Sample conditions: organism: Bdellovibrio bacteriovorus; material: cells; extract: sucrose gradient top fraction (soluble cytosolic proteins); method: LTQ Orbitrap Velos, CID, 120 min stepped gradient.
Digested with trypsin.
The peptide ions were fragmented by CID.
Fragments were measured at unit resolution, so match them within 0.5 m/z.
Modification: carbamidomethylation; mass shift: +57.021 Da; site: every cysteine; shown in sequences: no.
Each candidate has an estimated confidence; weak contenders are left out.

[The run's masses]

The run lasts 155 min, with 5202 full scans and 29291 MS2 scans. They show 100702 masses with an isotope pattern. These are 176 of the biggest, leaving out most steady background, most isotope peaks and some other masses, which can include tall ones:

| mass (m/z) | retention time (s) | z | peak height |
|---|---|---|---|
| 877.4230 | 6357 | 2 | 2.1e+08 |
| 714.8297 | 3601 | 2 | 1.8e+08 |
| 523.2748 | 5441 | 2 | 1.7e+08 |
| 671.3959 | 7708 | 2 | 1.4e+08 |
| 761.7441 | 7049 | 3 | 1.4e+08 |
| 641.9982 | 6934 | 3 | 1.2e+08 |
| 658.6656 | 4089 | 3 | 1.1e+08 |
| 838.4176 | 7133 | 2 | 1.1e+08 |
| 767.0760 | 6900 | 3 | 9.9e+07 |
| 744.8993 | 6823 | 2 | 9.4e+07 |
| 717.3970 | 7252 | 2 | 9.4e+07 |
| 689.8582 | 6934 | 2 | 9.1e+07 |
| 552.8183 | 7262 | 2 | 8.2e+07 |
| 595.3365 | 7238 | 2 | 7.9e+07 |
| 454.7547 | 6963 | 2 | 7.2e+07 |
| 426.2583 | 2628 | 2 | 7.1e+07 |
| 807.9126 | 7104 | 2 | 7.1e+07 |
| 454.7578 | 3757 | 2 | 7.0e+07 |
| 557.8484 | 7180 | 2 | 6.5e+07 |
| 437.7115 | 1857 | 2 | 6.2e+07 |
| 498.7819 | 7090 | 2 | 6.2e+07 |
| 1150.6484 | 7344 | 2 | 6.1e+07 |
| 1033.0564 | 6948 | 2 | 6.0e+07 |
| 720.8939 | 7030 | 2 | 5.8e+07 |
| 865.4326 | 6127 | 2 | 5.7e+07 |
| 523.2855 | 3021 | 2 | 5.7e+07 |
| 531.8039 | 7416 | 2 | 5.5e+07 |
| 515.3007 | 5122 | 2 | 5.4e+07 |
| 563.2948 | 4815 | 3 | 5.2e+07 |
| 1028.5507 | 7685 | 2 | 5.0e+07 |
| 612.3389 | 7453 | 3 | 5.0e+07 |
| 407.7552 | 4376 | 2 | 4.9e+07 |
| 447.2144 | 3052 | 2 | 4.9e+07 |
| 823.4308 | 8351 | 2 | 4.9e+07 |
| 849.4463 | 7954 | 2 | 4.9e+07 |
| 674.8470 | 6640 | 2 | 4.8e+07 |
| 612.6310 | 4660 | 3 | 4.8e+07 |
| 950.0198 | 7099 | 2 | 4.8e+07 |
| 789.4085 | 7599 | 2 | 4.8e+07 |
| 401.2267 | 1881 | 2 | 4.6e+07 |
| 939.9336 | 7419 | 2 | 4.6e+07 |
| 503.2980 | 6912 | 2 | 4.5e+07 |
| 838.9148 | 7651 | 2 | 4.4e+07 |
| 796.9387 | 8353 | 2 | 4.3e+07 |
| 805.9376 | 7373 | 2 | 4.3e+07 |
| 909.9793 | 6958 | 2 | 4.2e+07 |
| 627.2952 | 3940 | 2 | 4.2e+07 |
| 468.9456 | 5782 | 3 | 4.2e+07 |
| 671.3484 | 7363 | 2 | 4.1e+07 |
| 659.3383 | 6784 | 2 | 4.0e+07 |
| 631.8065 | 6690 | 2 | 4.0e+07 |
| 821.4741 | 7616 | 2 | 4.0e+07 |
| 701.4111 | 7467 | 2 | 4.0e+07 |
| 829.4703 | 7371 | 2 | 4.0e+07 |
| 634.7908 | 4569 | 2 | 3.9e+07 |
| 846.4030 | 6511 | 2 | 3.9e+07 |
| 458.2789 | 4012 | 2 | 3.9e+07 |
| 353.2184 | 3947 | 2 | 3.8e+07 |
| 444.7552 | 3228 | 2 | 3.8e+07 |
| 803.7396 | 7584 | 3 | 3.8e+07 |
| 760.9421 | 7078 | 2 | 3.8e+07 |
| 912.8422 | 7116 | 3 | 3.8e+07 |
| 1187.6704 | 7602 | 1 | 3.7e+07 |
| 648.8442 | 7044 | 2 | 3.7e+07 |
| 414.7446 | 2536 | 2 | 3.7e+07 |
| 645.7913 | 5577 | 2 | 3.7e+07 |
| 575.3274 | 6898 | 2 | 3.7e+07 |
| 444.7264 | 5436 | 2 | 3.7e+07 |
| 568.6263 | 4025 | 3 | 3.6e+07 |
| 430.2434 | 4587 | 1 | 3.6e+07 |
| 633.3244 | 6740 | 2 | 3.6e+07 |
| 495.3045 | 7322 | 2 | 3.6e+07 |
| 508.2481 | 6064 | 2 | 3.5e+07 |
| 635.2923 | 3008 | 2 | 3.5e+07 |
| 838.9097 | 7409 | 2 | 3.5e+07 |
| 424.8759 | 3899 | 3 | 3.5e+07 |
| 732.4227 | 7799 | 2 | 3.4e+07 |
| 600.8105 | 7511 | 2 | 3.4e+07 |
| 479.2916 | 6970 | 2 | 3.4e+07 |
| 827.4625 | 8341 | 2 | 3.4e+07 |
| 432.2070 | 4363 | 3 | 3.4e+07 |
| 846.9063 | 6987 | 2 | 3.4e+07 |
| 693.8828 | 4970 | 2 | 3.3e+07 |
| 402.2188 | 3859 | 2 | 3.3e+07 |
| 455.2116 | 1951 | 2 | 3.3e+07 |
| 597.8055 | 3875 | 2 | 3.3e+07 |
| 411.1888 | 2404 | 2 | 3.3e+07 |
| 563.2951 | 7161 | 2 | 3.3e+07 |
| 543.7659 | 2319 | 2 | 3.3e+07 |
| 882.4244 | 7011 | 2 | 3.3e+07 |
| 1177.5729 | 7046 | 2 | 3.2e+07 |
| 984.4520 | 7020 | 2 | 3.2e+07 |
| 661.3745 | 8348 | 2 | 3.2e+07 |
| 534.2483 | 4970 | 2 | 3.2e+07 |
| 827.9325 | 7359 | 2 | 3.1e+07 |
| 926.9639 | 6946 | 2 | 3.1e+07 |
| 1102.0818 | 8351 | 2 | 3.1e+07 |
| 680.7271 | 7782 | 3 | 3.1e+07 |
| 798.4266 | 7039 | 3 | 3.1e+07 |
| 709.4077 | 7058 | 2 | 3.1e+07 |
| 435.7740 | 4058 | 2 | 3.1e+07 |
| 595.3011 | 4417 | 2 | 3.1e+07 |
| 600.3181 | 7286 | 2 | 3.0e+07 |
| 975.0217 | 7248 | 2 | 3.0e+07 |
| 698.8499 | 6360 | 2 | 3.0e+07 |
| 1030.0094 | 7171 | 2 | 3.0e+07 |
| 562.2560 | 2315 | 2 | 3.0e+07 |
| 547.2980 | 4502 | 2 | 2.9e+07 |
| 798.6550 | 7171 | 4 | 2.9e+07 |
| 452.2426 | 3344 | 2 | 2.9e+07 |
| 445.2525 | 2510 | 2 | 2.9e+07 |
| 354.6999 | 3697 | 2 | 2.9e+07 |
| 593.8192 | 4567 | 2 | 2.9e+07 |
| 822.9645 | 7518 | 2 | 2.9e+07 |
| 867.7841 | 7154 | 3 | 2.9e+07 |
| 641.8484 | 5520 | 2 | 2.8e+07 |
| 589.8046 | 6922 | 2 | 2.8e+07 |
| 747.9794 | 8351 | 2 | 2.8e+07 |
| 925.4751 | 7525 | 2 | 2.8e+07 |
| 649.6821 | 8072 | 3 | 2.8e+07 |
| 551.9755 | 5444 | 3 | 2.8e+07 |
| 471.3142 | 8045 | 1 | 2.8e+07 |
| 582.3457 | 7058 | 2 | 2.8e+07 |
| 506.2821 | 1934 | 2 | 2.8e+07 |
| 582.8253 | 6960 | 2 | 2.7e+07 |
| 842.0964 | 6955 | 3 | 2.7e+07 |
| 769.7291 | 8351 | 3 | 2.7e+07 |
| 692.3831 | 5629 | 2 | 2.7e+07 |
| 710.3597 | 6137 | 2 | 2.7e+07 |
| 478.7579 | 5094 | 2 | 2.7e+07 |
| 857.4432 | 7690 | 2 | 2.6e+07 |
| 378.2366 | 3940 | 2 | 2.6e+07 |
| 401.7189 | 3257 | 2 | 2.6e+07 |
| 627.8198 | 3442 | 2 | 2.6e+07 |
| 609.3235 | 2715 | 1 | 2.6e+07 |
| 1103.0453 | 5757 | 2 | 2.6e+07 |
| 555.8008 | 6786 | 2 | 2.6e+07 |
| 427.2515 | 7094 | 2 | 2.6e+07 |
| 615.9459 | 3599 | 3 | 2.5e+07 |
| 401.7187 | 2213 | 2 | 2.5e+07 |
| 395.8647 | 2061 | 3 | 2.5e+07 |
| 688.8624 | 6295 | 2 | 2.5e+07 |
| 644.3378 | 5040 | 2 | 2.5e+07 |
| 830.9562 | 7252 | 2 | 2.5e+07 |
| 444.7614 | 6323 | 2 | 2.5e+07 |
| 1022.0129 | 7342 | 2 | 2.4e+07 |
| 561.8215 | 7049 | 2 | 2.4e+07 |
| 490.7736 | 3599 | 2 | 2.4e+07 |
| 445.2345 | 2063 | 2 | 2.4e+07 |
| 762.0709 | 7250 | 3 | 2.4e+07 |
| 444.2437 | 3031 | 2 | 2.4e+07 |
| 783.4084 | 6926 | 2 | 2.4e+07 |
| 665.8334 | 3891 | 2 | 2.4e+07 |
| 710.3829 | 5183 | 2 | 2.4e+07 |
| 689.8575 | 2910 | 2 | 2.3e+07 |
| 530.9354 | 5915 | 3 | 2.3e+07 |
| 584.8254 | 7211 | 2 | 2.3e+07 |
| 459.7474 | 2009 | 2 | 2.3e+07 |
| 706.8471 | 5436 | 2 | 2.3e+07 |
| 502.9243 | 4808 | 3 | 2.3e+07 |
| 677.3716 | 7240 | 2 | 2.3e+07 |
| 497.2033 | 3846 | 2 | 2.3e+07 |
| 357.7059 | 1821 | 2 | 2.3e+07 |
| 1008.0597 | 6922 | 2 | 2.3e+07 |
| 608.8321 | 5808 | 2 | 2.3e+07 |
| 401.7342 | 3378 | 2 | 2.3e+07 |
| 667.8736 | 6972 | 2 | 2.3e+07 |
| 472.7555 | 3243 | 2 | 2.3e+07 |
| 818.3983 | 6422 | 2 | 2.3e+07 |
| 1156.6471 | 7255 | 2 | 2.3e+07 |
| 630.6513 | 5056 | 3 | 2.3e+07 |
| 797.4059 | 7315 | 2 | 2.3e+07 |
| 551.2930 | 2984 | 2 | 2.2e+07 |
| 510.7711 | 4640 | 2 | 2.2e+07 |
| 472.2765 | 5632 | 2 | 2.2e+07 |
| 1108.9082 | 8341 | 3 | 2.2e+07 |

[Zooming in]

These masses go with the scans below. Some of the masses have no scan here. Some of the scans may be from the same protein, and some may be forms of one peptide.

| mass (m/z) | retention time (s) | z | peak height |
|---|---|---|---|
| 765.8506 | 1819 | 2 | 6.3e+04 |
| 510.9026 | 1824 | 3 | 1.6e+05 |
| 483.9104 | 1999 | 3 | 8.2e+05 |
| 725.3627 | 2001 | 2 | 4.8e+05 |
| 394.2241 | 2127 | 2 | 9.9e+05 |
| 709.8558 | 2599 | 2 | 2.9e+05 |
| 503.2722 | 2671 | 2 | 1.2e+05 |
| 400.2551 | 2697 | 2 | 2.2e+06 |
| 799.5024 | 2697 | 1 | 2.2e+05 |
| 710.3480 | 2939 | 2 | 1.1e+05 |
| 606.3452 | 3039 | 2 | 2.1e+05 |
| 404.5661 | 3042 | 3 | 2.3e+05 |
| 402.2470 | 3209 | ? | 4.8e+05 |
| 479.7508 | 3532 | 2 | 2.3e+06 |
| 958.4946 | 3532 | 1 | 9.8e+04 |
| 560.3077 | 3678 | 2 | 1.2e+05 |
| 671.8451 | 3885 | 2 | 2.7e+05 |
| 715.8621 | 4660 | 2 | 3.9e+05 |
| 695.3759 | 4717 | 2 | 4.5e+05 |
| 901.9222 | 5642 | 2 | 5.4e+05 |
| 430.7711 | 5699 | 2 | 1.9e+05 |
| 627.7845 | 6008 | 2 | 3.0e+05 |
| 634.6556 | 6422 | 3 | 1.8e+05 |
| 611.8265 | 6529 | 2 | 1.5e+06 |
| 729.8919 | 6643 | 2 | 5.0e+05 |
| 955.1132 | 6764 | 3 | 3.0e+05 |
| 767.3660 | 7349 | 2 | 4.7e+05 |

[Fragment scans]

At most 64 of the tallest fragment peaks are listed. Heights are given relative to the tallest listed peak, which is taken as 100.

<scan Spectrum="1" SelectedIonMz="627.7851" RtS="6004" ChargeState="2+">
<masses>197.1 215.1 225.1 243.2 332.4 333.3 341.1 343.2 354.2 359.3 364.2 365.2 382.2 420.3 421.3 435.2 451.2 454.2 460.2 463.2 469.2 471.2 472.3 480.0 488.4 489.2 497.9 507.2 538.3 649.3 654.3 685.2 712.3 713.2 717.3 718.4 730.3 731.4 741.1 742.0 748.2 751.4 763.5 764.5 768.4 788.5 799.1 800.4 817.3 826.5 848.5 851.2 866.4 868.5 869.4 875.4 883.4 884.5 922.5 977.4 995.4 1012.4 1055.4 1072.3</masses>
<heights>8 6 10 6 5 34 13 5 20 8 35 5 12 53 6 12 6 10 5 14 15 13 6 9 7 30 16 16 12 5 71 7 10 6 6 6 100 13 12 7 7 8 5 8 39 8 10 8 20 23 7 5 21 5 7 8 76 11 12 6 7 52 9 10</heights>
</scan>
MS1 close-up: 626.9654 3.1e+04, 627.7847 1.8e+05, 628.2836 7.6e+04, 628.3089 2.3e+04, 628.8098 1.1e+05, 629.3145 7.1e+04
Proposed peptide: ELEDNFSSWK
Chance of being right: 0.99
Also possible: nothing close
Peak annotations: 333.3 (y2 +WK) | 420.3 (y3 +S) | 507.2 (y4 +S) | 654.3 (y5 +F) | 768.4 (y6 +N) | 883.4 (y7 +D) | 1012.4 (y8 +E) | 243.2 (b2 +EL) | 922.5 (b8) | 489.2 (y4-H2O) | 751.4 (y6-NH3) | 866.4 (y7-NH3) | 995.4 (y8-NH3) | 497.9 (y8-H2O 2+) | 225.1 (b2-H2O) | 354.2 (b3-H2O) | 469.2 (b4-H2O) | 730.3 (b6-H2O) | 215.1 (a2) | 421.3 (y3 isotope) | 884.5 (y7 isotope)

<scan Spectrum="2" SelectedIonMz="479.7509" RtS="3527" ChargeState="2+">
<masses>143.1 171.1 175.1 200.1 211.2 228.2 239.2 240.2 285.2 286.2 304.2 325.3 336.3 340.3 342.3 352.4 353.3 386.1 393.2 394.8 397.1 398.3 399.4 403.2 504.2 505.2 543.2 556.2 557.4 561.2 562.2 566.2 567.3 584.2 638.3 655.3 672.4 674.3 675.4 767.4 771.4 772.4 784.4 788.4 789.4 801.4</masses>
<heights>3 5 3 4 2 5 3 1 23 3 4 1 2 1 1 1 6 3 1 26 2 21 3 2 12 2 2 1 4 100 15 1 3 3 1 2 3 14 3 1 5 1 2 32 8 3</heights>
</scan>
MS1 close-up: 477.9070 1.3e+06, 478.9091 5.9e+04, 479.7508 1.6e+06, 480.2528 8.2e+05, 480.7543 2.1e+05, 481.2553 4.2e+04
Proposed peptide: GINLGEAER
Chance of being right: 0.99
Also possible: nothing close
Peak annotations: 175.1 (y1 +R) | 304.2 (y2 +E) | 504.2 (y4 +EA) | 561.2 (y5 +G) | 674.3 (y6 +L) | 788.4 (y7 +N) | 394.8 (y7 2+) | 171.1 (b2 +GI) | 285.2 (b3 +N) | 398.3 (b4 +L) | 584.2 (b6 +GE) | 655.3 (b7 +A) | 784.4 (b8 +E) | 543.2 (y5-H2O) | 771.4 (y7-NH3) | 567.3 (b6-NH3) | 143.1 (a2) | 399.4 (b4 isotope) | 505.2 (y4 isotope) | 562.2 (y5 isotope) | 675.4 (y6 isotope) | 772.4 (y7-NH3 isotope) | 789.4 (y7 isotope)

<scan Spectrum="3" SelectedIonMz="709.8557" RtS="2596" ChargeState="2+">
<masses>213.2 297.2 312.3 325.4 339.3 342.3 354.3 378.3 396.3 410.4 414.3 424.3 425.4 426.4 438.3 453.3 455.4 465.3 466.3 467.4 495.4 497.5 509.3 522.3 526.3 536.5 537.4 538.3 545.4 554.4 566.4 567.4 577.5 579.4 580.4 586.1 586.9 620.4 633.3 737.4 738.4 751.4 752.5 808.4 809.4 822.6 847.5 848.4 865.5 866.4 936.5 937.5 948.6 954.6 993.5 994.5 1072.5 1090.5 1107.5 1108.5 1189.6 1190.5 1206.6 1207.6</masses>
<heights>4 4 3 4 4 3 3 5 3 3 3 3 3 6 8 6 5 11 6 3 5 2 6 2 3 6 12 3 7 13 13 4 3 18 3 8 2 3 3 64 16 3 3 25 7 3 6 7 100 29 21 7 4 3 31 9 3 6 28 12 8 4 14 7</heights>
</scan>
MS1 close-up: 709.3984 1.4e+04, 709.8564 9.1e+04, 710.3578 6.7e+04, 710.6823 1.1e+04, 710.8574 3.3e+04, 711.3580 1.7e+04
Proposed peptide: IVVNGAGASANSCAK
Chance of being right: 0.99
Also possible: nothing close
Peak annotations: 378.3 (y3 +CAK) | 579.4 (y5 +NS) | 737.4 (y7 +SA) | 808.4 (y8 +A) | 865.5 (y9 +G) | 936.5 (y10 +A) | 993.5 (y11 +G) | 1107.5 (y12 +N) | 1206.6 (y13 +V) | 213.2 (b2 +IV) | 312.3 (b3 +V) | 426.4 (b4 +N) | 554.4 (b6 +GA) | 954.6 (b11) | 633.3 (y6-NH3) | 848.4 (y9-NH3) | 1090.5 (y12-NH3) | 1189.6 (y13-NH3) | 536.5 (b6-H2O) | 537.4 (b6-NH3) | 751.4 (b9-H2O) | 752.5 (b9-NH3) | 822.6 (b10-H2O) | 455.4 (a5) | 465.3 (b5-H2O or y4) | 538.3 (b6-NH3 isotope) | 580.4 (y5 isotope) | 738.4 (y7 isotope) | 809.4 (y8 isotope) | 866.4 (y9 isotope) | 994.5 (y11 isotope) | 1108.5 (y12 isotope) | 1190.5 (y13-NH3 isotope) | 1207.6 (y13 isotope)

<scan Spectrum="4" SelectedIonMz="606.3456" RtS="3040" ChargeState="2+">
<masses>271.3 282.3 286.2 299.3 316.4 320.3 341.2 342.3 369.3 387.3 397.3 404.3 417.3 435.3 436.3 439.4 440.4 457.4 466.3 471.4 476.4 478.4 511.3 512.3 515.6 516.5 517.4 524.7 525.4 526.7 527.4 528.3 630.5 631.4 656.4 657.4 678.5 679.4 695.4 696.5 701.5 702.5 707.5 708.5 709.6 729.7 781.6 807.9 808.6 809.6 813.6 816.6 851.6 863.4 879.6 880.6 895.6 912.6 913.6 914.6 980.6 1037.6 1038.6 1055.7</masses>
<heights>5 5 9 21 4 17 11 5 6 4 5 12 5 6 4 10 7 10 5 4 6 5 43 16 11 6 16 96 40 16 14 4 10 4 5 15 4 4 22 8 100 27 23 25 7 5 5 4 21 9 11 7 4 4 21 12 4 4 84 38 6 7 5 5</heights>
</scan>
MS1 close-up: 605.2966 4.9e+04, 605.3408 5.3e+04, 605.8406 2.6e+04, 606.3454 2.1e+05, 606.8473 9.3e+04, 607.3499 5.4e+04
Proposed peptide: AARPDAIIATGR
Chance of being right: 0.99
Also possible: nothing close
Peak annotations: 404.3 (y4) | 517.4 (y5 +I) | 630.5 (y6 +I) | 701.5 (y7 +A) | 816.6 (y8 +D) | 913.6 (y9 +P) | 457.4 (y9 2+) | 299.3 (b3 +AAR) | 511.3 (b5 +PD) | 695.4 (b7 +AI) | 808.6 (b8 +I) | 879.6 (b9 +A) | 980.6 (b10 +T) | 1037.6 (b11 +G) | 387.3 (y4-NH3) | 895.6 (y9-H2O) | 282.3 (b3-NH3) | 678.5 (b7-NH3) | 271.3 (a3) | 851.6 (a9) | 512.3 (b5 isotope) | 631.4 (y6 isotope) | 696.5 (b7 isotope) | 702.5 (y7 isotope) | 809.6 (b8 isotope) | 880.6 (b9 isotope) | 914.6 (y9 isotope) | 1038.6 (b11 isotope)

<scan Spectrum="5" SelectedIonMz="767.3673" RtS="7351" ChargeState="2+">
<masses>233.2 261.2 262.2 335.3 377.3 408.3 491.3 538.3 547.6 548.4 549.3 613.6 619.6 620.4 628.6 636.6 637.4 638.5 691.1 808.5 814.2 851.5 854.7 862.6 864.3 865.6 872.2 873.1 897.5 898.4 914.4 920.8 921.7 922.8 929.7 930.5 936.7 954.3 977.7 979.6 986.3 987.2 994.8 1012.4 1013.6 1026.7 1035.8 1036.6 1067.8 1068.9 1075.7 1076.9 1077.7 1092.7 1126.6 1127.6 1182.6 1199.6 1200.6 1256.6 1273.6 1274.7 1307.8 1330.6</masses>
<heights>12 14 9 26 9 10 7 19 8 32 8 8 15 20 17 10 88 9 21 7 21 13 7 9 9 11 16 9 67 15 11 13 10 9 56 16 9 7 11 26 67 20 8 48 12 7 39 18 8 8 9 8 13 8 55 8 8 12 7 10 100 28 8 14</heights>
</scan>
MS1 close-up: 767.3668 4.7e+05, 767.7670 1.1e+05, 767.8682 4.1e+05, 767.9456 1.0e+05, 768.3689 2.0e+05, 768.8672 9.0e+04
Proposed peptide: not identified

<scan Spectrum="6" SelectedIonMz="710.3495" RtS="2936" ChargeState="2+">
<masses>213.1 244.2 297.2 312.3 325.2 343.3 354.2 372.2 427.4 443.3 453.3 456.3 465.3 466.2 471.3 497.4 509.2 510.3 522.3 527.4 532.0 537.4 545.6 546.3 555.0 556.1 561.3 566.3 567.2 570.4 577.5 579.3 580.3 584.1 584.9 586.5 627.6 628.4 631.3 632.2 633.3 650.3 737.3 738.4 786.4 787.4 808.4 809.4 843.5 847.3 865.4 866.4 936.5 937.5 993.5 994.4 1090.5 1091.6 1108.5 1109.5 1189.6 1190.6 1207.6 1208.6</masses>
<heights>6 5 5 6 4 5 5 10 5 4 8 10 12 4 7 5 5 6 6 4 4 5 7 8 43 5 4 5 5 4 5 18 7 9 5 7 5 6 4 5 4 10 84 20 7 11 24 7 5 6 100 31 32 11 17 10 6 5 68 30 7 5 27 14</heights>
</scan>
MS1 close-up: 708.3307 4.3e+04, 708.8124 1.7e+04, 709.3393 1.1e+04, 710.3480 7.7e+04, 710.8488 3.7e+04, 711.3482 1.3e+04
Compared with scan 3, the neutral mass is about 0.99 Da heavier. The peaks in common include that scan's b2, b3, y5, y7, y8, y9, y10 and y11.
Proposed peptide: IVVN(deam)GAGASANSCAK
Chance of being right: 0.99
Also possible: nothing close
Peak annotations: 465.3 (y4) | 579.3 (y5 +N) | 650.3 (y6 +A) | 737.3 (y7 +S) | 808.4 (y8 +A) | 865.4 (y9 +G) | 936.5 (y10 +A) | 993.5 (y11 +G) | 497.4 (y11 2+) | 1108.5 (y12 +N(deam)) | 555.0 (y12 2+) | 1207.6 (y13 +V) | 213.1 (b2 +IV) | 312.3 (b3 +V) | 427.4 (b4 +N(deam)) | 561.3 (y5-H2O) | 632.2 (y6-H2O) | 1090.5 (y12-H2O) | 1189.6 (y13-H2O) | 537.4 (b6-H2O) | 456.3 (a5) | 527.4 (a6) | 580.3 (y5 isotope) | 738.4 (y7 isotope) | 809.4 (y8 isotope) | 866.4 (y9 isotope) | 994.4 (y11 isotope) | 1109.5 (y12 isotope) | 1208.6 (y13 isotope)

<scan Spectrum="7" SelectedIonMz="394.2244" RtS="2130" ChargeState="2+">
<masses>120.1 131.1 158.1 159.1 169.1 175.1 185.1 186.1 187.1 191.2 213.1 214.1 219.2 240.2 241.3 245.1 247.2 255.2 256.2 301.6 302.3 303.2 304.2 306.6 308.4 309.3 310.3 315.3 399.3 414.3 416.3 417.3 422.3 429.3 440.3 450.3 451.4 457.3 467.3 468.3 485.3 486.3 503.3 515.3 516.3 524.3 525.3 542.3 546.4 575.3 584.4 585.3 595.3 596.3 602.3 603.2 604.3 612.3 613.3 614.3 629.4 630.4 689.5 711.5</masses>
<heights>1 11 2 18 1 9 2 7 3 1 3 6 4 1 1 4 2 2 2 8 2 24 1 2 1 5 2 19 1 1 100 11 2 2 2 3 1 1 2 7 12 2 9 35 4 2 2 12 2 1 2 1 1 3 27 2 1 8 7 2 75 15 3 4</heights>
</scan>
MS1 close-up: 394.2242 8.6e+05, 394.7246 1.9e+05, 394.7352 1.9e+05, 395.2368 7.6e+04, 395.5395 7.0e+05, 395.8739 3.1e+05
Proposed peptide: SANVLQR
Chance of being right: 0.99
Also possible: nothing close
Peak annotations: 175.1 (y1 +R) | 303.2 (y2 +Q) | 416.3 (y3 +L) | 515.3 (y4 +V) | 629.4 (y5 +N) | 315.3 (y5 2+) | 159.1 (b2 +SA) | 485.3 (b5 +NVL) | 613.3 (b6 +Q) | 612.3 (y5-NH3) | 255.2 (b3-H2O) | 467.3 (b5-H2O) | 468.3 (b5-NH3) | 596.3 (b6-NH3) | 131.1 (a2) | 245.1 (a3) | 417.3 (y3 isotope) | 486.3 (b5 isotope) | 516.3 (y4 isotope) | 614.3 (b6 isotope) | 630.4 (y5 isotope)

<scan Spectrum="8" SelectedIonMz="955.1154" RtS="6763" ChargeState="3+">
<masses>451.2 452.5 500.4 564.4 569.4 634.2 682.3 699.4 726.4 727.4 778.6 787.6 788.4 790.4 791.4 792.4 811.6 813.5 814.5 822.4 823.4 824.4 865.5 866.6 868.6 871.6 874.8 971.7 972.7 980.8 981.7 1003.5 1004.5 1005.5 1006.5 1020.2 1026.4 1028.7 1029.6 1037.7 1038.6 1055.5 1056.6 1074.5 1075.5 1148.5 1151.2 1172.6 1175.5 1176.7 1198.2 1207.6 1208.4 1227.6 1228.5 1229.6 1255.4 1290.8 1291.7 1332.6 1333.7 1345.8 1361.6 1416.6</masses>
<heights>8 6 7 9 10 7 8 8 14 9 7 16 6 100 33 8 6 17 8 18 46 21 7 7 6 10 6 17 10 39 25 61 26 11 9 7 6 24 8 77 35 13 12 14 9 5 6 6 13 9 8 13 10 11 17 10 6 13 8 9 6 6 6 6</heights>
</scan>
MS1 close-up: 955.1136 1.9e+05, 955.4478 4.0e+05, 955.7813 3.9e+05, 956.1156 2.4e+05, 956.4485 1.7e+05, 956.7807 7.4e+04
Proposed peptide: SLRPDLMIEGDM(ox)QADTAVNPEIM(ox)ER
Chance of being right: 0.98
Also possible: nothing close
Peak annotations: 451.2 (y3 +M(ox)ER) | 564.4 (y4 +I) | 790.4 (y6 +PE) | 1003.5 (y8 +VN) | 1074.5 (y9 +A) | 1175.5 (y10 +T) | 1361.6 (y12 +AD) | 1026.4 (y18 2+) | 1332.6 (y23 2+) | 569.4 (b5) | 682.3 (b6 +L) | 813.5 (b7 +M) | 1055.5 (b9 +IE) | 1227.6 (b11 +GD) | 787.6 (b14 2+ +M(ox)QA) | 980.8 (b18 2+) | 1037.7 (b19 2+ +N) | 1207.6 (b22 2+ +PEI) | 1198.2 (b22-H2O 2+) | 791.4 (y6 isotope) | 814.5 (b7 isotope) | 1004.5 (y8 isotope) | 1075.5 (y9 isotope) | 1176.7 (y10 isotope)

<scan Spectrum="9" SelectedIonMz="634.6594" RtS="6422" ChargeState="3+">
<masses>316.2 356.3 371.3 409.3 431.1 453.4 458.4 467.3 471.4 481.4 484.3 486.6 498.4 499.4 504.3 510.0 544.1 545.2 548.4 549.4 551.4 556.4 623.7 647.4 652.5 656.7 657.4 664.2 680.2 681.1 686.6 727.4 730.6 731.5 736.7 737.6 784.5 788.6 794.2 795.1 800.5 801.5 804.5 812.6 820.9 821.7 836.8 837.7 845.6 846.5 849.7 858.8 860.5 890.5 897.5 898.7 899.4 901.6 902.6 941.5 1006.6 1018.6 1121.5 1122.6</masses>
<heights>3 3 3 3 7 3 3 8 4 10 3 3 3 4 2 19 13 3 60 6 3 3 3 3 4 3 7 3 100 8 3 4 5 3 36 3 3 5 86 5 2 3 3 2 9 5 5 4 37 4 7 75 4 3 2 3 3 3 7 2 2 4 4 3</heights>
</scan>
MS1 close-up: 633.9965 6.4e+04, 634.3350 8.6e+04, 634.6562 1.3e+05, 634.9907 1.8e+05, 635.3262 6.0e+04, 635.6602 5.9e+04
Proposed peptide: DAEDLINIGAYKPGSNPK
Chance of being right: 0.99
Also possible: nothing close
Peak annotations: 727.4 (y7) | 890.5 (y8 +Y) | 481.4 (y9 2+ +A) | 1018.6 (y10 +G) | 510.0 (y10 2+) | 680.2 (y13 2+ +INI) | 736.7 (y14 2+ +L) | 794.2 (y15 2+ +D) | 858.8 (y16 2+ +E) | 316.2 (b3 +DAE) | 431.1 (b4 +D) | 544.1 (b5 +L) | 657.4 (b6 +I) | 941.5 (b9 +NIG) | 484.3 (y5-H2O) | 820.9 (b16-H2O 2+) | 545.2 (b5 isotope)

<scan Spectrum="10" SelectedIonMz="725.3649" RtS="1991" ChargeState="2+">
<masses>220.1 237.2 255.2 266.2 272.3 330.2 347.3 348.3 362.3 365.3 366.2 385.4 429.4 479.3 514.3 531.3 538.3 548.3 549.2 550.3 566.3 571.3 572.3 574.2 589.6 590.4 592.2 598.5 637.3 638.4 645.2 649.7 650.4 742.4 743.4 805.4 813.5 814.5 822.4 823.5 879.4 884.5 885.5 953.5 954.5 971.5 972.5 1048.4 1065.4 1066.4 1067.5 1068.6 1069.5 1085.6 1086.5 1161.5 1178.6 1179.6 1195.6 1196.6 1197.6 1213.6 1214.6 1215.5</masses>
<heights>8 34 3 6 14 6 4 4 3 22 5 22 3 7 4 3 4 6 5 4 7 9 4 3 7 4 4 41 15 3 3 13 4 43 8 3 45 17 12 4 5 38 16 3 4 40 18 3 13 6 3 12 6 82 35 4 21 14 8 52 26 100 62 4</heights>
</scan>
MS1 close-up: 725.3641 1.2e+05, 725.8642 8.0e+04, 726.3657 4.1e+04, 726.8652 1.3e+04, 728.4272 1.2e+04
Proposed peptide: VHQNSAANGGELPR
Chance of being right: 0.99
Also possible: nothing close
Peak annotations: 272.3 (y2 +PR) | 385.4 (y3 +L) | 514.3 (y4 +E) | 571.3 (y5 +G) | 742.4 (y7 +NG) | 813.5 (y8 +A) | 884.5 (y9 +A) | 971.5 (y10 +S) | 1085.6 (y11 +N) | 1213.6 (y12 +Q) | 237.2 (b2 +VH) | 365.3 (b3 +Q) | 479.3 (b4 +N) | 566.3 (b5 +S) | 637.3 (b6 +A) | 822.4 (b8 +AN) | 879.4 (b9 +G) | 1065.4 (b11 +GE) | 1178.6 (b12 +L) | 255.2 (y2-NH3) | 953.5 (y10-H2O) | 954.5 (y10-NH3) | 1068.6 (y11-NH3) | 1195.6 (y12-H2O) | 1196.6 (y12-NH3) | 598.5 (y12-H2O 2+) | 220.1 (b2-NH3) | 347.3 (b3-H2O) | 548.3 (b5-H2O) | 805.4 (b8-NH3) | 1048.4 (b11-NH3) | 1161.5 (b12-NH3) | 538.3 (a5) | 366.2 (b3 isotope) | 572.3 (y5 isotope) | 638.4 (b6 isotope) | 743.4 (y7 isotope) | 814.5 (y8 isotope) | 823.5 (b8 isotope) | 885.5 (y9 isotope) | 972.5 (y10 isotope) | 1066.4 (b11 isotope) | 1069.5 (y11-NH3 isotope) | 1086.5 (y11 isotope) | 1179.6 (b12 isotope) | 1197.6 (y12-NH3 isotope) | 1214.6 (y12 isotope)

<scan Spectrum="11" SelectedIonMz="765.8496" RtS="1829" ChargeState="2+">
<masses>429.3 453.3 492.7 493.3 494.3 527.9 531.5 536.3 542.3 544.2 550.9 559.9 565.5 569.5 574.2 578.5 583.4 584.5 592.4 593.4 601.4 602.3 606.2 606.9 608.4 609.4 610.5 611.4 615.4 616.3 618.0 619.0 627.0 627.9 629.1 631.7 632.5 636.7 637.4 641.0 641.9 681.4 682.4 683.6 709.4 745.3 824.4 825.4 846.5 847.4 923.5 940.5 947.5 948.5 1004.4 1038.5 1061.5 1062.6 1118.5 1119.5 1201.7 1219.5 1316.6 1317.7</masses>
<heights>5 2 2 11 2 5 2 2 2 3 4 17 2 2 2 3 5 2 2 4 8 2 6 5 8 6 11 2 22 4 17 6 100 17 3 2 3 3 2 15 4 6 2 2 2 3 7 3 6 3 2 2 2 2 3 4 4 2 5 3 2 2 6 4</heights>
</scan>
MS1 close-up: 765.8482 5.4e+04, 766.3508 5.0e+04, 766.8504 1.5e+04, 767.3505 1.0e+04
Proposed peptide: TLPTGGGTTHDNM(ox)GR
Chance of being right: 0.99
Also possible: nothing close
Peak annotations: 493.3 (y4) | 608.4 (y5 +D) | 745.3 (y6 +H) | 846.5 (y7 +T) | 1004.4 (y9 +GT) | 1061.5 (y10 +G) | 531.5 (y10 2+) | 1118.5 (y11 +G) | 559.9 (y11 2+) | 610.5 (y12 2+ +T) | 1316.6 (y13 +P) | 923.5 (b10) | 1038.5 (b11 +D) | 601.4 (y12-H2O 2+) | 494.3 (y4 isotope) | 847.4 (y7 isotope) | 1062.6 (y10 isotope) | 1119.5 (y11 isotope) | 1317.7 (y13 isotope)

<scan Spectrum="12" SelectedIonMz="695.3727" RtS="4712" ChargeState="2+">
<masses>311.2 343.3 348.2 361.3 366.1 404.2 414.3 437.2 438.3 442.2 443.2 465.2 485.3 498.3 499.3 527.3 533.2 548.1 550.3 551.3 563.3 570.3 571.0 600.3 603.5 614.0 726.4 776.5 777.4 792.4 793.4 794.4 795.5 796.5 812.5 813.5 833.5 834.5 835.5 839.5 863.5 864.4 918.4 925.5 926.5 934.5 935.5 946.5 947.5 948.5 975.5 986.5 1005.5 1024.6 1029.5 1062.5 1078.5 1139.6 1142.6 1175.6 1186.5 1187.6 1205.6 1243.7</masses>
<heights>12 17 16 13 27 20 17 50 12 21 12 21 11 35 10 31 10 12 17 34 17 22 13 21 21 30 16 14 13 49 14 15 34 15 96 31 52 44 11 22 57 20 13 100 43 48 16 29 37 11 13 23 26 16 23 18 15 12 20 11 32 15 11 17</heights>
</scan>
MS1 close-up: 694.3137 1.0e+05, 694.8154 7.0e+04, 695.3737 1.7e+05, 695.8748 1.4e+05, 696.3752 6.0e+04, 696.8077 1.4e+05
Proposed peptide: YSDVIQSVHLTK
Chance of being right: 0.99
Also possible: nothing close
Peak annotations: 361.3 (y3 +LTK) | 498.3 (y4 +H) | 812.5 (y7 +QSV) | 925.5 (y8 +I) | 1024.6 (y9 +V) | 1139.6 (y10 +D) | 570.3 (y10 2+) | 614.0 (y11 2+ +S) | 366.1 (b3 +YSD) | 465.2 (b4 +V) | 1029.5 (b9) | 1142.6 (b10 +L) | 1243.7 (b11 +T) | 794.4 (y7-H2O) | 795.5 (y7-NH3) | 348.2 (b3-H2O) | 437.2 (a4) | 550.3 (a5) | 499.3 (y4 isotope) | 796.5 (y7-NH3 isotope) | 813.5 (y7 isotope) | 926.5 (y8 isotope)

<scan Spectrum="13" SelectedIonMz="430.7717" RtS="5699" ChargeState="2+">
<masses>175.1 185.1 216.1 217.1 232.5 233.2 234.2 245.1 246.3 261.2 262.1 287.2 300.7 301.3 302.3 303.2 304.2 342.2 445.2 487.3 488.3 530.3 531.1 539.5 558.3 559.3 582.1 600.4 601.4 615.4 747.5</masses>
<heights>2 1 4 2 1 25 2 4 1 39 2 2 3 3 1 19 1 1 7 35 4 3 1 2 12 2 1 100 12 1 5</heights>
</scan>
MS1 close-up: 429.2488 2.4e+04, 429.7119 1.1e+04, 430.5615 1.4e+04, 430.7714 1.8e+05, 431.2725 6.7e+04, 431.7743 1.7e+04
Proposed peptide: IFIALGAR
Chance of being right: 0.99
Also possible: nothing close
Peak annotations: 175.1 (y1 +R) | 303.2 (y3 +GA) | 487.3 (y5 +AL) | 600.4 (y6 +I) | 300.7 (y6 2+) | 747.5 (y7 +F) | 261.2 (b2 +IF) | 445.2 (b4 +IA) | 558.3 (b5 +L) | 615.4 (b6 +G) | 233.2 (a2) | 530.3 (a5) | 488.3 (y5 isotope) | 559.3 (b5 isotope) | 601.4 (y6 isotope)

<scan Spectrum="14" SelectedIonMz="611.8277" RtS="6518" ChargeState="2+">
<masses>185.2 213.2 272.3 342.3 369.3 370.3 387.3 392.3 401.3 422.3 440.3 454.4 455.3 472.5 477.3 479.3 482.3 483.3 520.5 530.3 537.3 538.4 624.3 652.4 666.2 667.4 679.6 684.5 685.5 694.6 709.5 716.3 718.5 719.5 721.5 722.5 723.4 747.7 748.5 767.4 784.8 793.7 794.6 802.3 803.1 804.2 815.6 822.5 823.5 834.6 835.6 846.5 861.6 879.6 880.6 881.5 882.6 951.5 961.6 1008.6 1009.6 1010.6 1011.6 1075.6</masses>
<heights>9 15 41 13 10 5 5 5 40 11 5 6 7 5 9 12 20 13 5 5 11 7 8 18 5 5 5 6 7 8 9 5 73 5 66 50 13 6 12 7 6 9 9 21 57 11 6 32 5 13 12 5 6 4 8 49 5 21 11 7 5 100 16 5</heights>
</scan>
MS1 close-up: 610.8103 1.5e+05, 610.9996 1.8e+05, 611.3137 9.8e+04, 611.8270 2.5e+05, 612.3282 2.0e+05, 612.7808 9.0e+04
Proposed peptide: IVEYFGIEPR
Chance of being right: 0.99
Also possible: nothing close
Peak annotations: 272.3 (y2 +PR) | 401.3 (y3 +E) | 718.5 (y6 +FGI) | 881.5 (y7 +Y) | 1010.6 (y8 +E) | 213.2 (b2 +IV) | 342.3 (b3 +E) | 652.4 (b5 +YF) | 709.5 (b6 +G) | 822.5 (b7 +I) | 951.5 (b8 +E) | 185.2 (a2) | 477.3 (a4) | 719.5 (y6 isotope) | 823.5 (b7 isotope) | 882.6 (y7 isotope) | 1011.6 (y8 isotope)

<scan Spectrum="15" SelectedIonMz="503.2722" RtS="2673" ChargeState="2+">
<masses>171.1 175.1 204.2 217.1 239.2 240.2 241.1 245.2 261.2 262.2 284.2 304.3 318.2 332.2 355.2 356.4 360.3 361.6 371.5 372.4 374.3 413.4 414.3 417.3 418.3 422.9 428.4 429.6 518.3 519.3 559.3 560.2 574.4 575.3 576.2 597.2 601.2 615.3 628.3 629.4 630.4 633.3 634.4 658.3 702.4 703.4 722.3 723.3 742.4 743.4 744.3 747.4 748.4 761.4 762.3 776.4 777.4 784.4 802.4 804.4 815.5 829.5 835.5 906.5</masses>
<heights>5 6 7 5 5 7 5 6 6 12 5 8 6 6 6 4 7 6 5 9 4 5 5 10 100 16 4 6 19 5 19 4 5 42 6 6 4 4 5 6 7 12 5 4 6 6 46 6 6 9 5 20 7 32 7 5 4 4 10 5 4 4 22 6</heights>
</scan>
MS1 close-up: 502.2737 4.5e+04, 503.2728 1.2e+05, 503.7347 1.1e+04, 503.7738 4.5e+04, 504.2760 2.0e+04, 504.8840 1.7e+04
Proposed peptide: VAIM(ox)AGSGVGK
Chance of being right: 0.98
Also possible: nothing close
Peak annotations: 204.2 (y2 +GK) | 360.3 (y4 +GV) | 575.3 (y7 +AGS) | 722.3 (y8 +M(ox)) | 835.5 (y9 +I) | 418.3 (y9 2+) | 906.5 (y10 +A) | 171.1 (b2 +VA) | 284.2 (b3 +I) | 559.3 (b6 +M(ox)AG) | 703.4 (b8 +SG) | 802.4 (b9 +V) | 628.3 (b7-H2O) | 784.4 (b9-H2O) | 560.2 (b6 isotope) | 576.2 (y7 isotope) | 723.3 (y8 isotope)

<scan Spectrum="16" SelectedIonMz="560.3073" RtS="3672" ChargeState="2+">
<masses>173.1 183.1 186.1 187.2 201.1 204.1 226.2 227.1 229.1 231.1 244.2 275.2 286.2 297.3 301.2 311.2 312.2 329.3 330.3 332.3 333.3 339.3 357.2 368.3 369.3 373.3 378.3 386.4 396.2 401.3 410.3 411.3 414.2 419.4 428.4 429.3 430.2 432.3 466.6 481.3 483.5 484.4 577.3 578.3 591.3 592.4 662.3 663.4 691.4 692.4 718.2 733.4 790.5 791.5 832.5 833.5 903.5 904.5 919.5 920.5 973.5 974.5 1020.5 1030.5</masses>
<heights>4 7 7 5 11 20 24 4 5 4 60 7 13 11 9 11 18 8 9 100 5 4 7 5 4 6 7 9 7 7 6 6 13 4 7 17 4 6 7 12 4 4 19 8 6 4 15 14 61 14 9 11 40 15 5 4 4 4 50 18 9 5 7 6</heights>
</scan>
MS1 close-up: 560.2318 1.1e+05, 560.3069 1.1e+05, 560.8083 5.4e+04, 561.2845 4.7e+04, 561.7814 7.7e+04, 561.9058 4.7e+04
Proposed peptide: VTEVNGM(ox)LIK
Chance of being right: 0.99
Also possible: nothing close
Peak annotations: 373.3 (y3 +LIK) | 577.3 (y5 +GM(ox)) | 691.4 (y6 +N) | 790.5 (y7 +V) | 919.5 (y8 +E) | 1020.5 (y9 +T) | 201.1 (b2 +VT) | 330.3 (b3 +E) | 429.3 (b4 +V) | 973.5 (b9) | 183.1 (b2-H2O) | 312.2 (b3-H2O) | 411.3 (b4-H2O) | 173.1 (a2) | 401.3 (a4) | 832.5 (a8) | 430.2 (b4 isotope) | 578.3 (y5 isotope) | 692.4 (y6 isotope) | 791.5 (y7 isotope) | 920.5 (y8 isotope) | 974.5 (b9 isotope)

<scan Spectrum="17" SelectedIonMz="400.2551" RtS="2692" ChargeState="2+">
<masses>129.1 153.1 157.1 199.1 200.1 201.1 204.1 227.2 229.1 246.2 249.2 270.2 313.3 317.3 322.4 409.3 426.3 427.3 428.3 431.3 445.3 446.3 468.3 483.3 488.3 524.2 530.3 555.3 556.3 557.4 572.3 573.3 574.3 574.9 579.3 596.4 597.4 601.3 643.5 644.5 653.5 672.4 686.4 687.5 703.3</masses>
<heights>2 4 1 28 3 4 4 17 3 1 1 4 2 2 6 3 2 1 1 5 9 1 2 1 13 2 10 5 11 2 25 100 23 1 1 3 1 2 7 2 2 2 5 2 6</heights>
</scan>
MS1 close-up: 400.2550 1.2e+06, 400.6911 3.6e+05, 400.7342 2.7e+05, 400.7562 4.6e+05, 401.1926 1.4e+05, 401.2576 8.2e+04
Proposed peptide: LIQQIGK
Chance of being right: 0.99
Also possible: nothing close
Peak annotations: 204.1 (y2 +GK) | 317.3 (y3 +I) | 445.3 (y4 +Q) | 573.3 (y5 +Q) | 686.4 (y6 +I) | 227.2 (b2 +LI) | 596.4 (b5 +QQI) | 653.5 (b6 +G) | 555.3 (y5-H2O) | 556.3 (y5-NH3) | 199.1 (a2) | 446.3 (y4 isotope) | 557.4 (y5-NH3 isotope) | 574.3 (y5 isotope) | 597.4 (b5 isotope) | 687.5 (y6 isotope)

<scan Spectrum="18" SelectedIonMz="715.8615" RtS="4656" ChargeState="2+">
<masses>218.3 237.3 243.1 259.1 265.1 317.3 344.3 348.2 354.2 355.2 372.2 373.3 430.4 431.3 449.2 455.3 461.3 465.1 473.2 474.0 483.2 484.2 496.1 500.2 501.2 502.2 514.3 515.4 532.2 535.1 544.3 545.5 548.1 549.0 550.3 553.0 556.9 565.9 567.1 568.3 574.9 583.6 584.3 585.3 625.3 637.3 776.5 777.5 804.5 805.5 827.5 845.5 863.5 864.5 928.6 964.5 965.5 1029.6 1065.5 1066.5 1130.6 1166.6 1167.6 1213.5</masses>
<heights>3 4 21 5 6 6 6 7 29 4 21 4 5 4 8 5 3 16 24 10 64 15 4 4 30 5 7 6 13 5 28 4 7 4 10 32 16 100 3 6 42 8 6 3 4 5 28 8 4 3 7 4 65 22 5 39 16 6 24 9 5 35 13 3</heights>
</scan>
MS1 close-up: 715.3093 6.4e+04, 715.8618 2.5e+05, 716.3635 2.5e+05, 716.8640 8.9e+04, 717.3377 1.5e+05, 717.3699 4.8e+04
Proposed peptide: YTTTTSTMNLVAK
Chance of being right: 0.99
Also possible: nothing close
Peak annotations: 218.3 (y2 +AK) | 317.3 (y3 +V) | 430.4 (y4 +L) | 544.3 (y5 +N) | 776.5 (y7 +TM) | 863.5 (y8 +S) | 964.5 (y9 +T) | 483.2 (y9 2+) | 1065.5 (y10 +T) | 1166.6 (y11 +T) | 265.1 (b2 +YT) | 568.3 (b5 +TTT) | 1213.5 (b11) | 845.5 (y8-H2O) | 574.9 (y11-H2O 2+) | 348.2 (b3-H2O) | 449.2 (b4-H2O) | 550.3 (b5-H2O) | 637.3 (b6-H2O) | 545.5 (y5 isotope) | 777.5 (y7 isotope) | 864.5 (y8 isotope) | 965.5 (y9 isotope) | 1066.5 (y10 isotope) | 1167.6 (y11 isotope)

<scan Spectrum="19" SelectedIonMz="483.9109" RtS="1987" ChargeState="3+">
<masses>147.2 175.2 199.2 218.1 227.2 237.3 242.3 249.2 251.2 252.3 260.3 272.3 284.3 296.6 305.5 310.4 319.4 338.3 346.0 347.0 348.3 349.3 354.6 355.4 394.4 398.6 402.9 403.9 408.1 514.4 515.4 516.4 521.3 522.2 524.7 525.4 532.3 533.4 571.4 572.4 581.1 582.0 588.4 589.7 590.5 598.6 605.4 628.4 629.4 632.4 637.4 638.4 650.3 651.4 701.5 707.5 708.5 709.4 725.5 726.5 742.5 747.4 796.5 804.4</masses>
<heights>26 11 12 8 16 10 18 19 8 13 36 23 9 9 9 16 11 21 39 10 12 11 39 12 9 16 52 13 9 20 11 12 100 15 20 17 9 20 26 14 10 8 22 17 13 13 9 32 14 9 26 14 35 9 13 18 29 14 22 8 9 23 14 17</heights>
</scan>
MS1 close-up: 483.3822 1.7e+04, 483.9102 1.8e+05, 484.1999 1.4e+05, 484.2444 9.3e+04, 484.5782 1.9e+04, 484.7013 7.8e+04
Same neutral mass as scan 10, at another charge and at about the same time. Shared peaks include scan 10's b2, b6, y2, y4, y5 and y7.
Proposed peptide: VHQNSAANGGELPR
Chance of being right: 0.99
Also possible: nothing close
Peak annotations: 175.2 (y1 +R) | 272.3 (y2 +P) | 514.4 (y4 +EL) | 571.4 (y5 +G) | 628.4 (y6 +G) | 742.5 (y7 +N) | 237.3 (b2 +VH) | 637.4 (b6) | 319.4 (b6 2+) | 708.5 (b7 +A) | 354.6 (b7 2+) | 533.4 (b11 2+) | 346.0 (b7-H2O 2+) | 804.4 (b8-H2O) | 402.9 (b8-H2O 2+) | 629.4 (y6 isotope) | 709.4 (b7 isotope)

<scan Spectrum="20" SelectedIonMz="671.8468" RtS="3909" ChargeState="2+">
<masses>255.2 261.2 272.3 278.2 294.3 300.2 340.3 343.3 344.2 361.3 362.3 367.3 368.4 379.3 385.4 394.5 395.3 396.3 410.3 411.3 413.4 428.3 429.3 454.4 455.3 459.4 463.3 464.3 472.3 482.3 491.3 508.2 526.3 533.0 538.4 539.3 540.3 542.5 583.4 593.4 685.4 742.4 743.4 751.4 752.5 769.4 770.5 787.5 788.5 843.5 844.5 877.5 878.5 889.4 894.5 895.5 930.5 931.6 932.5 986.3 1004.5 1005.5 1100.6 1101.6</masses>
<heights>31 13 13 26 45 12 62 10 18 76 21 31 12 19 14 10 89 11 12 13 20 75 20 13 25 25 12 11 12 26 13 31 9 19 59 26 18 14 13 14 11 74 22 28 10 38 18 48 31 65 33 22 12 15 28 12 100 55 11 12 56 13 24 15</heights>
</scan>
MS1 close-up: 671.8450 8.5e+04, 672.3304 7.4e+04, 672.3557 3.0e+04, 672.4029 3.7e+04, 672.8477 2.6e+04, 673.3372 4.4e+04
Proposed peptide: EIGLSTGEPPSQK
Chance of being right: 0.99
Also possible: nothing close
Peak annotations: 362.3 (y3 +SQK) | 459.4 (y4 +P) | 685.4 (y6 +EP) | 343.3 (y6 2+) | 742.4 (y7 +G) | 843.5 (y8 +T) | 930.5 (y9 +S) | 1100.6 (y11 +GL) | 300.2 (b3 +EIG) | 787.5 (b8) | 344.2 (y3-H2O) | 395.3 (b4-H2O) | 482.3 (b5-H2O) | 583.4 (b6-H2O) | 769.4 (b8-H2O) | 272.3 (a3) | 385.4 (a4) | 472.3 (a5) | 413.4 (b4 or y8-H2O 2+) | 396.3 (b4-H2O isotope) | 743.4 (y7 isotope) | 770.5 (b8-H2O isotope) | 788.5 (b8 isotope) | 844.5 (y8 isotope) | 931.6 (y9 isotope) | 1101.6 (y11 isotope)

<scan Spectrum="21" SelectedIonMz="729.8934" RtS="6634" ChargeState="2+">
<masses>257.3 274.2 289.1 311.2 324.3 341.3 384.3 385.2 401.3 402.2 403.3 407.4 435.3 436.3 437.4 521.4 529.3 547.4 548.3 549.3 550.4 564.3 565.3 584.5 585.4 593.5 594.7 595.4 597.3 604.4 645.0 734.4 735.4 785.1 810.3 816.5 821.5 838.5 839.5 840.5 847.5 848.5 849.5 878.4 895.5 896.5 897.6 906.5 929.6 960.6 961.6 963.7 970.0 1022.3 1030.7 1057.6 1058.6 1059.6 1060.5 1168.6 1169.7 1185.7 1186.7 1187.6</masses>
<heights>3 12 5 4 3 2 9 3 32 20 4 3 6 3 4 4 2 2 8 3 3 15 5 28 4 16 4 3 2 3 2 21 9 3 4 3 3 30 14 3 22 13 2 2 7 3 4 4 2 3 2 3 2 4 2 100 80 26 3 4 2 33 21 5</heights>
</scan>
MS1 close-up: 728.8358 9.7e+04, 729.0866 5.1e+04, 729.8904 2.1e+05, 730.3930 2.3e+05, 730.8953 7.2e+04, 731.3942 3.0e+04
Proposed peptide: ICQPILLGYPER
Chance of being right: 0.99
Also possible: nothing close
Peak annotations: 401.3 (y3 +PER) | 564.3 (y4 +Y) | 734.4 (y6 +LG) | 847.5 (y7 +L) | 960.6 (y8 +I) | 1057.6 (y9 +P) | 529.3 (y9 2+) | 1185.7 (y10 +Q) | 593.5 (y10 2+) | 274.2 (b2 +IC) | 402.2 (b3 +Q) | 838.5 (b7) | 895.5 (b8 +G) | 547.4 (y4-NH3) | 604.4 (y5-NH3) | 1168.6 (y10-NH3) | 595.4 (b5-NH3) | 821.5 (b7-NH3) | 878.4 (b8-NH3) | 384.3 (b3-H2O or y3-NH3) | 403.3 (b3 isotope) | 565.3 (y4 isotope) | 735.4 (y6 isotope) | 839.5 (b7 isotope) | 848.5 (y7 isotope) | 896.5 (b8 isotope) | 961.6 (y8 isotope) | 1169.7 (y10-NH3 isotope) | 1186.7 (y10 isotope)

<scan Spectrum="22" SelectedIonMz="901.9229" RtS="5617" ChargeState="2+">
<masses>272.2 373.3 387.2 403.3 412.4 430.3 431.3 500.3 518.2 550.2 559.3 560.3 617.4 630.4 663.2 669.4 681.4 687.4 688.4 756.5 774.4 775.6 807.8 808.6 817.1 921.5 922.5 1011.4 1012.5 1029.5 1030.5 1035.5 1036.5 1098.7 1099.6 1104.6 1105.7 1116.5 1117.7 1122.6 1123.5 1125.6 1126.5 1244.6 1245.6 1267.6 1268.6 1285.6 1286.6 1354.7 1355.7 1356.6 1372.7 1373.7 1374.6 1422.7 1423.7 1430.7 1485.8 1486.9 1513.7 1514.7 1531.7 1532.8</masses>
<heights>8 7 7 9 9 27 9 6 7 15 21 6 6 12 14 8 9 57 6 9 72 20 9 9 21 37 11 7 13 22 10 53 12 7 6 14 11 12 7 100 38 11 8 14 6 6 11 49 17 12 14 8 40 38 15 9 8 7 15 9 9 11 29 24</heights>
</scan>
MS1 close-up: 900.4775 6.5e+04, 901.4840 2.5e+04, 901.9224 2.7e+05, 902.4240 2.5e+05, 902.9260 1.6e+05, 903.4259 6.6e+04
Proposed peptide: VAM(ox)LSYSNFSGAEGTPR
Chance of being right: 0.99
Also possible: nothing close
Peak annotations: 272.2 (y2 +PR) | 373.3 (y3 +T) | 430.3 (y4 +G) | 559.3 (y5 +E) | 630.4 (y6 +A) | 687.4 (y7 +G) | 774.4 (y8 +S) | 921.5 (y9 +F) | 1035.5 (y10 +N) | 1122.6 (y11 +S) | 1285.6 (y12 +Y) | 1372.7 (y13 +S) | 1485.8 (y14 +L) | 817.1 (y15 2+ +M(ox)) | 431.3 (b4) | 681.4 (b6 +SY) | 1029.5 (b9 +SNF) | 1116.5 (b10 +S) | 1244.6 (b12 +GA) | 1430.7 (b14 +EG) | 1531.7 (b15 +T) | 669.4 (y7-H2O) | 756.5 (y8-H2O) | 1104.6 (y11-H2O) | 1267.6 (y12-H2O) | 1268.6 (y12-NH3) | 1354.7 (y13-H2O) | 500.3 (b5-H2O) | 663.2 (b6-H2O) | 1011.4 (b9-H2O) | 1012.5 (b9-NH3) | 1098.7 (b10-H2O) | 1513.7 (b15-H2O) | 1514.7 (b15-NH3) | 403.3 (a4) | 560.3 (y5 isotope) | 688.4 (y7 isotope) | 775.6 (y8 isotope) | 922.5 (y9 isotope) | 1030.5 (b9 isotope) | 1036.5 (y10 isotope) | 1105.7 (y11-H2O isotope) | 1117.7 (b10 isotope) | 1123.5 (y11 isotope) | 1245.6 (b12 isotope) | 1286.6 (y12 isotope) | 1486.9 (y14 isotope) | 1532.8 (b15 isotope)

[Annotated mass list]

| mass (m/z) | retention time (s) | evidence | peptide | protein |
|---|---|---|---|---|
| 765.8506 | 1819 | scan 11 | TLPTGGGTTHDNM(ox)GR | ydiY |
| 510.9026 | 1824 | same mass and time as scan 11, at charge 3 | TLPTGGGTTHDNM(ox)GR | ydiY |
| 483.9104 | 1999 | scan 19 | VHQNSAANGGELPR | mdh |
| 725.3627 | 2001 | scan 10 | VHQNSAANGGELPR | mdh |
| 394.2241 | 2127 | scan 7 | SANVLQR | mdh |
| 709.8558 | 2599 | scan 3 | IVVNGAGASANSCAK | mdh |
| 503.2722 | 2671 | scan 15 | VAIM(ox)AGSGVGK | fliI |
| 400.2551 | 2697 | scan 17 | LIQQIGK | mdh |
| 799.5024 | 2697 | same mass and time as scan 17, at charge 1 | LIQQIGK | mdh |
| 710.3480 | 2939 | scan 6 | IVVN(deam)GAGASANSCAK | mdh |
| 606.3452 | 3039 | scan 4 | AARPDAIIATGR | mdh |
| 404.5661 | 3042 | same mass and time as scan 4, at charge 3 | AARPDAIIATGR | mdh |
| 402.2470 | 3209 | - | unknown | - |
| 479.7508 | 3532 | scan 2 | GINLGEAER | mdh |
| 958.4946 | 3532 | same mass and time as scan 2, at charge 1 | GINLGEAER | mdh |
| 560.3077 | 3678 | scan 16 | VTEVNGM(ox)LIK | fliI |
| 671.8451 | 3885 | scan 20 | EIGLSTGEPPSQK | fliI |
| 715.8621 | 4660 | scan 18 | YTTTTSTMNLVAK | ydiY |
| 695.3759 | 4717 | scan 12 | YSDVIQSVHLTK | fliI |
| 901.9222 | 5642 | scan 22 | VAM(ox)LSYSNFSGAEGTPR | mdh |
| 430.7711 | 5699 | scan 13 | IFIALGAR | mdh |
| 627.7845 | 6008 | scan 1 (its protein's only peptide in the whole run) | ELEDNFSSWK | Antitoxin (Q6MMC8) (rests on one peptide) |
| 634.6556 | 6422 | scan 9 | DAEDLINIGAYKPGSNPK | fliI |
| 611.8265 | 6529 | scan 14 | IVEYFGIEPR | mdh |
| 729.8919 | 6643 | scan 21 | ICQPILLGYPER | mdh |
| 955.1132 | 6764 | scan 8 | SLRPDLMIEGDM(ox)QADTAVNPEIM(ox)ER | mdh |
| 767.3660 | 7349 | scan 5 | unknown | - |

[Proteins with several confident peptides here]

- Scans 2, 3, 4, 6, 7, 8, 10, 13, 14, 17, 19, 21 and 22: 11 peptides of Malate dehydrogenase (mdh, Q6MM15). These scans cover residues 80-102, 189-200, 327-340, 363-374, 416-424, 511-537, 548-572, 600-606 and 620-626 of its 657 residues.
- Scans 9, 12, 15, 16 and 20: 5 peptides of Flagellum-specific ATP synthase (fliI, Q6MHY3). These scans cover residues 11-22, 27-36, 165-175, 270-282 and 386-403 of its 442 residues.
- Scans 11 and 18: 2 peptides of YdiY protein (ydiY, Q6MRC5). These scans cover residues 144-158 and 225-237 of its 238 residues.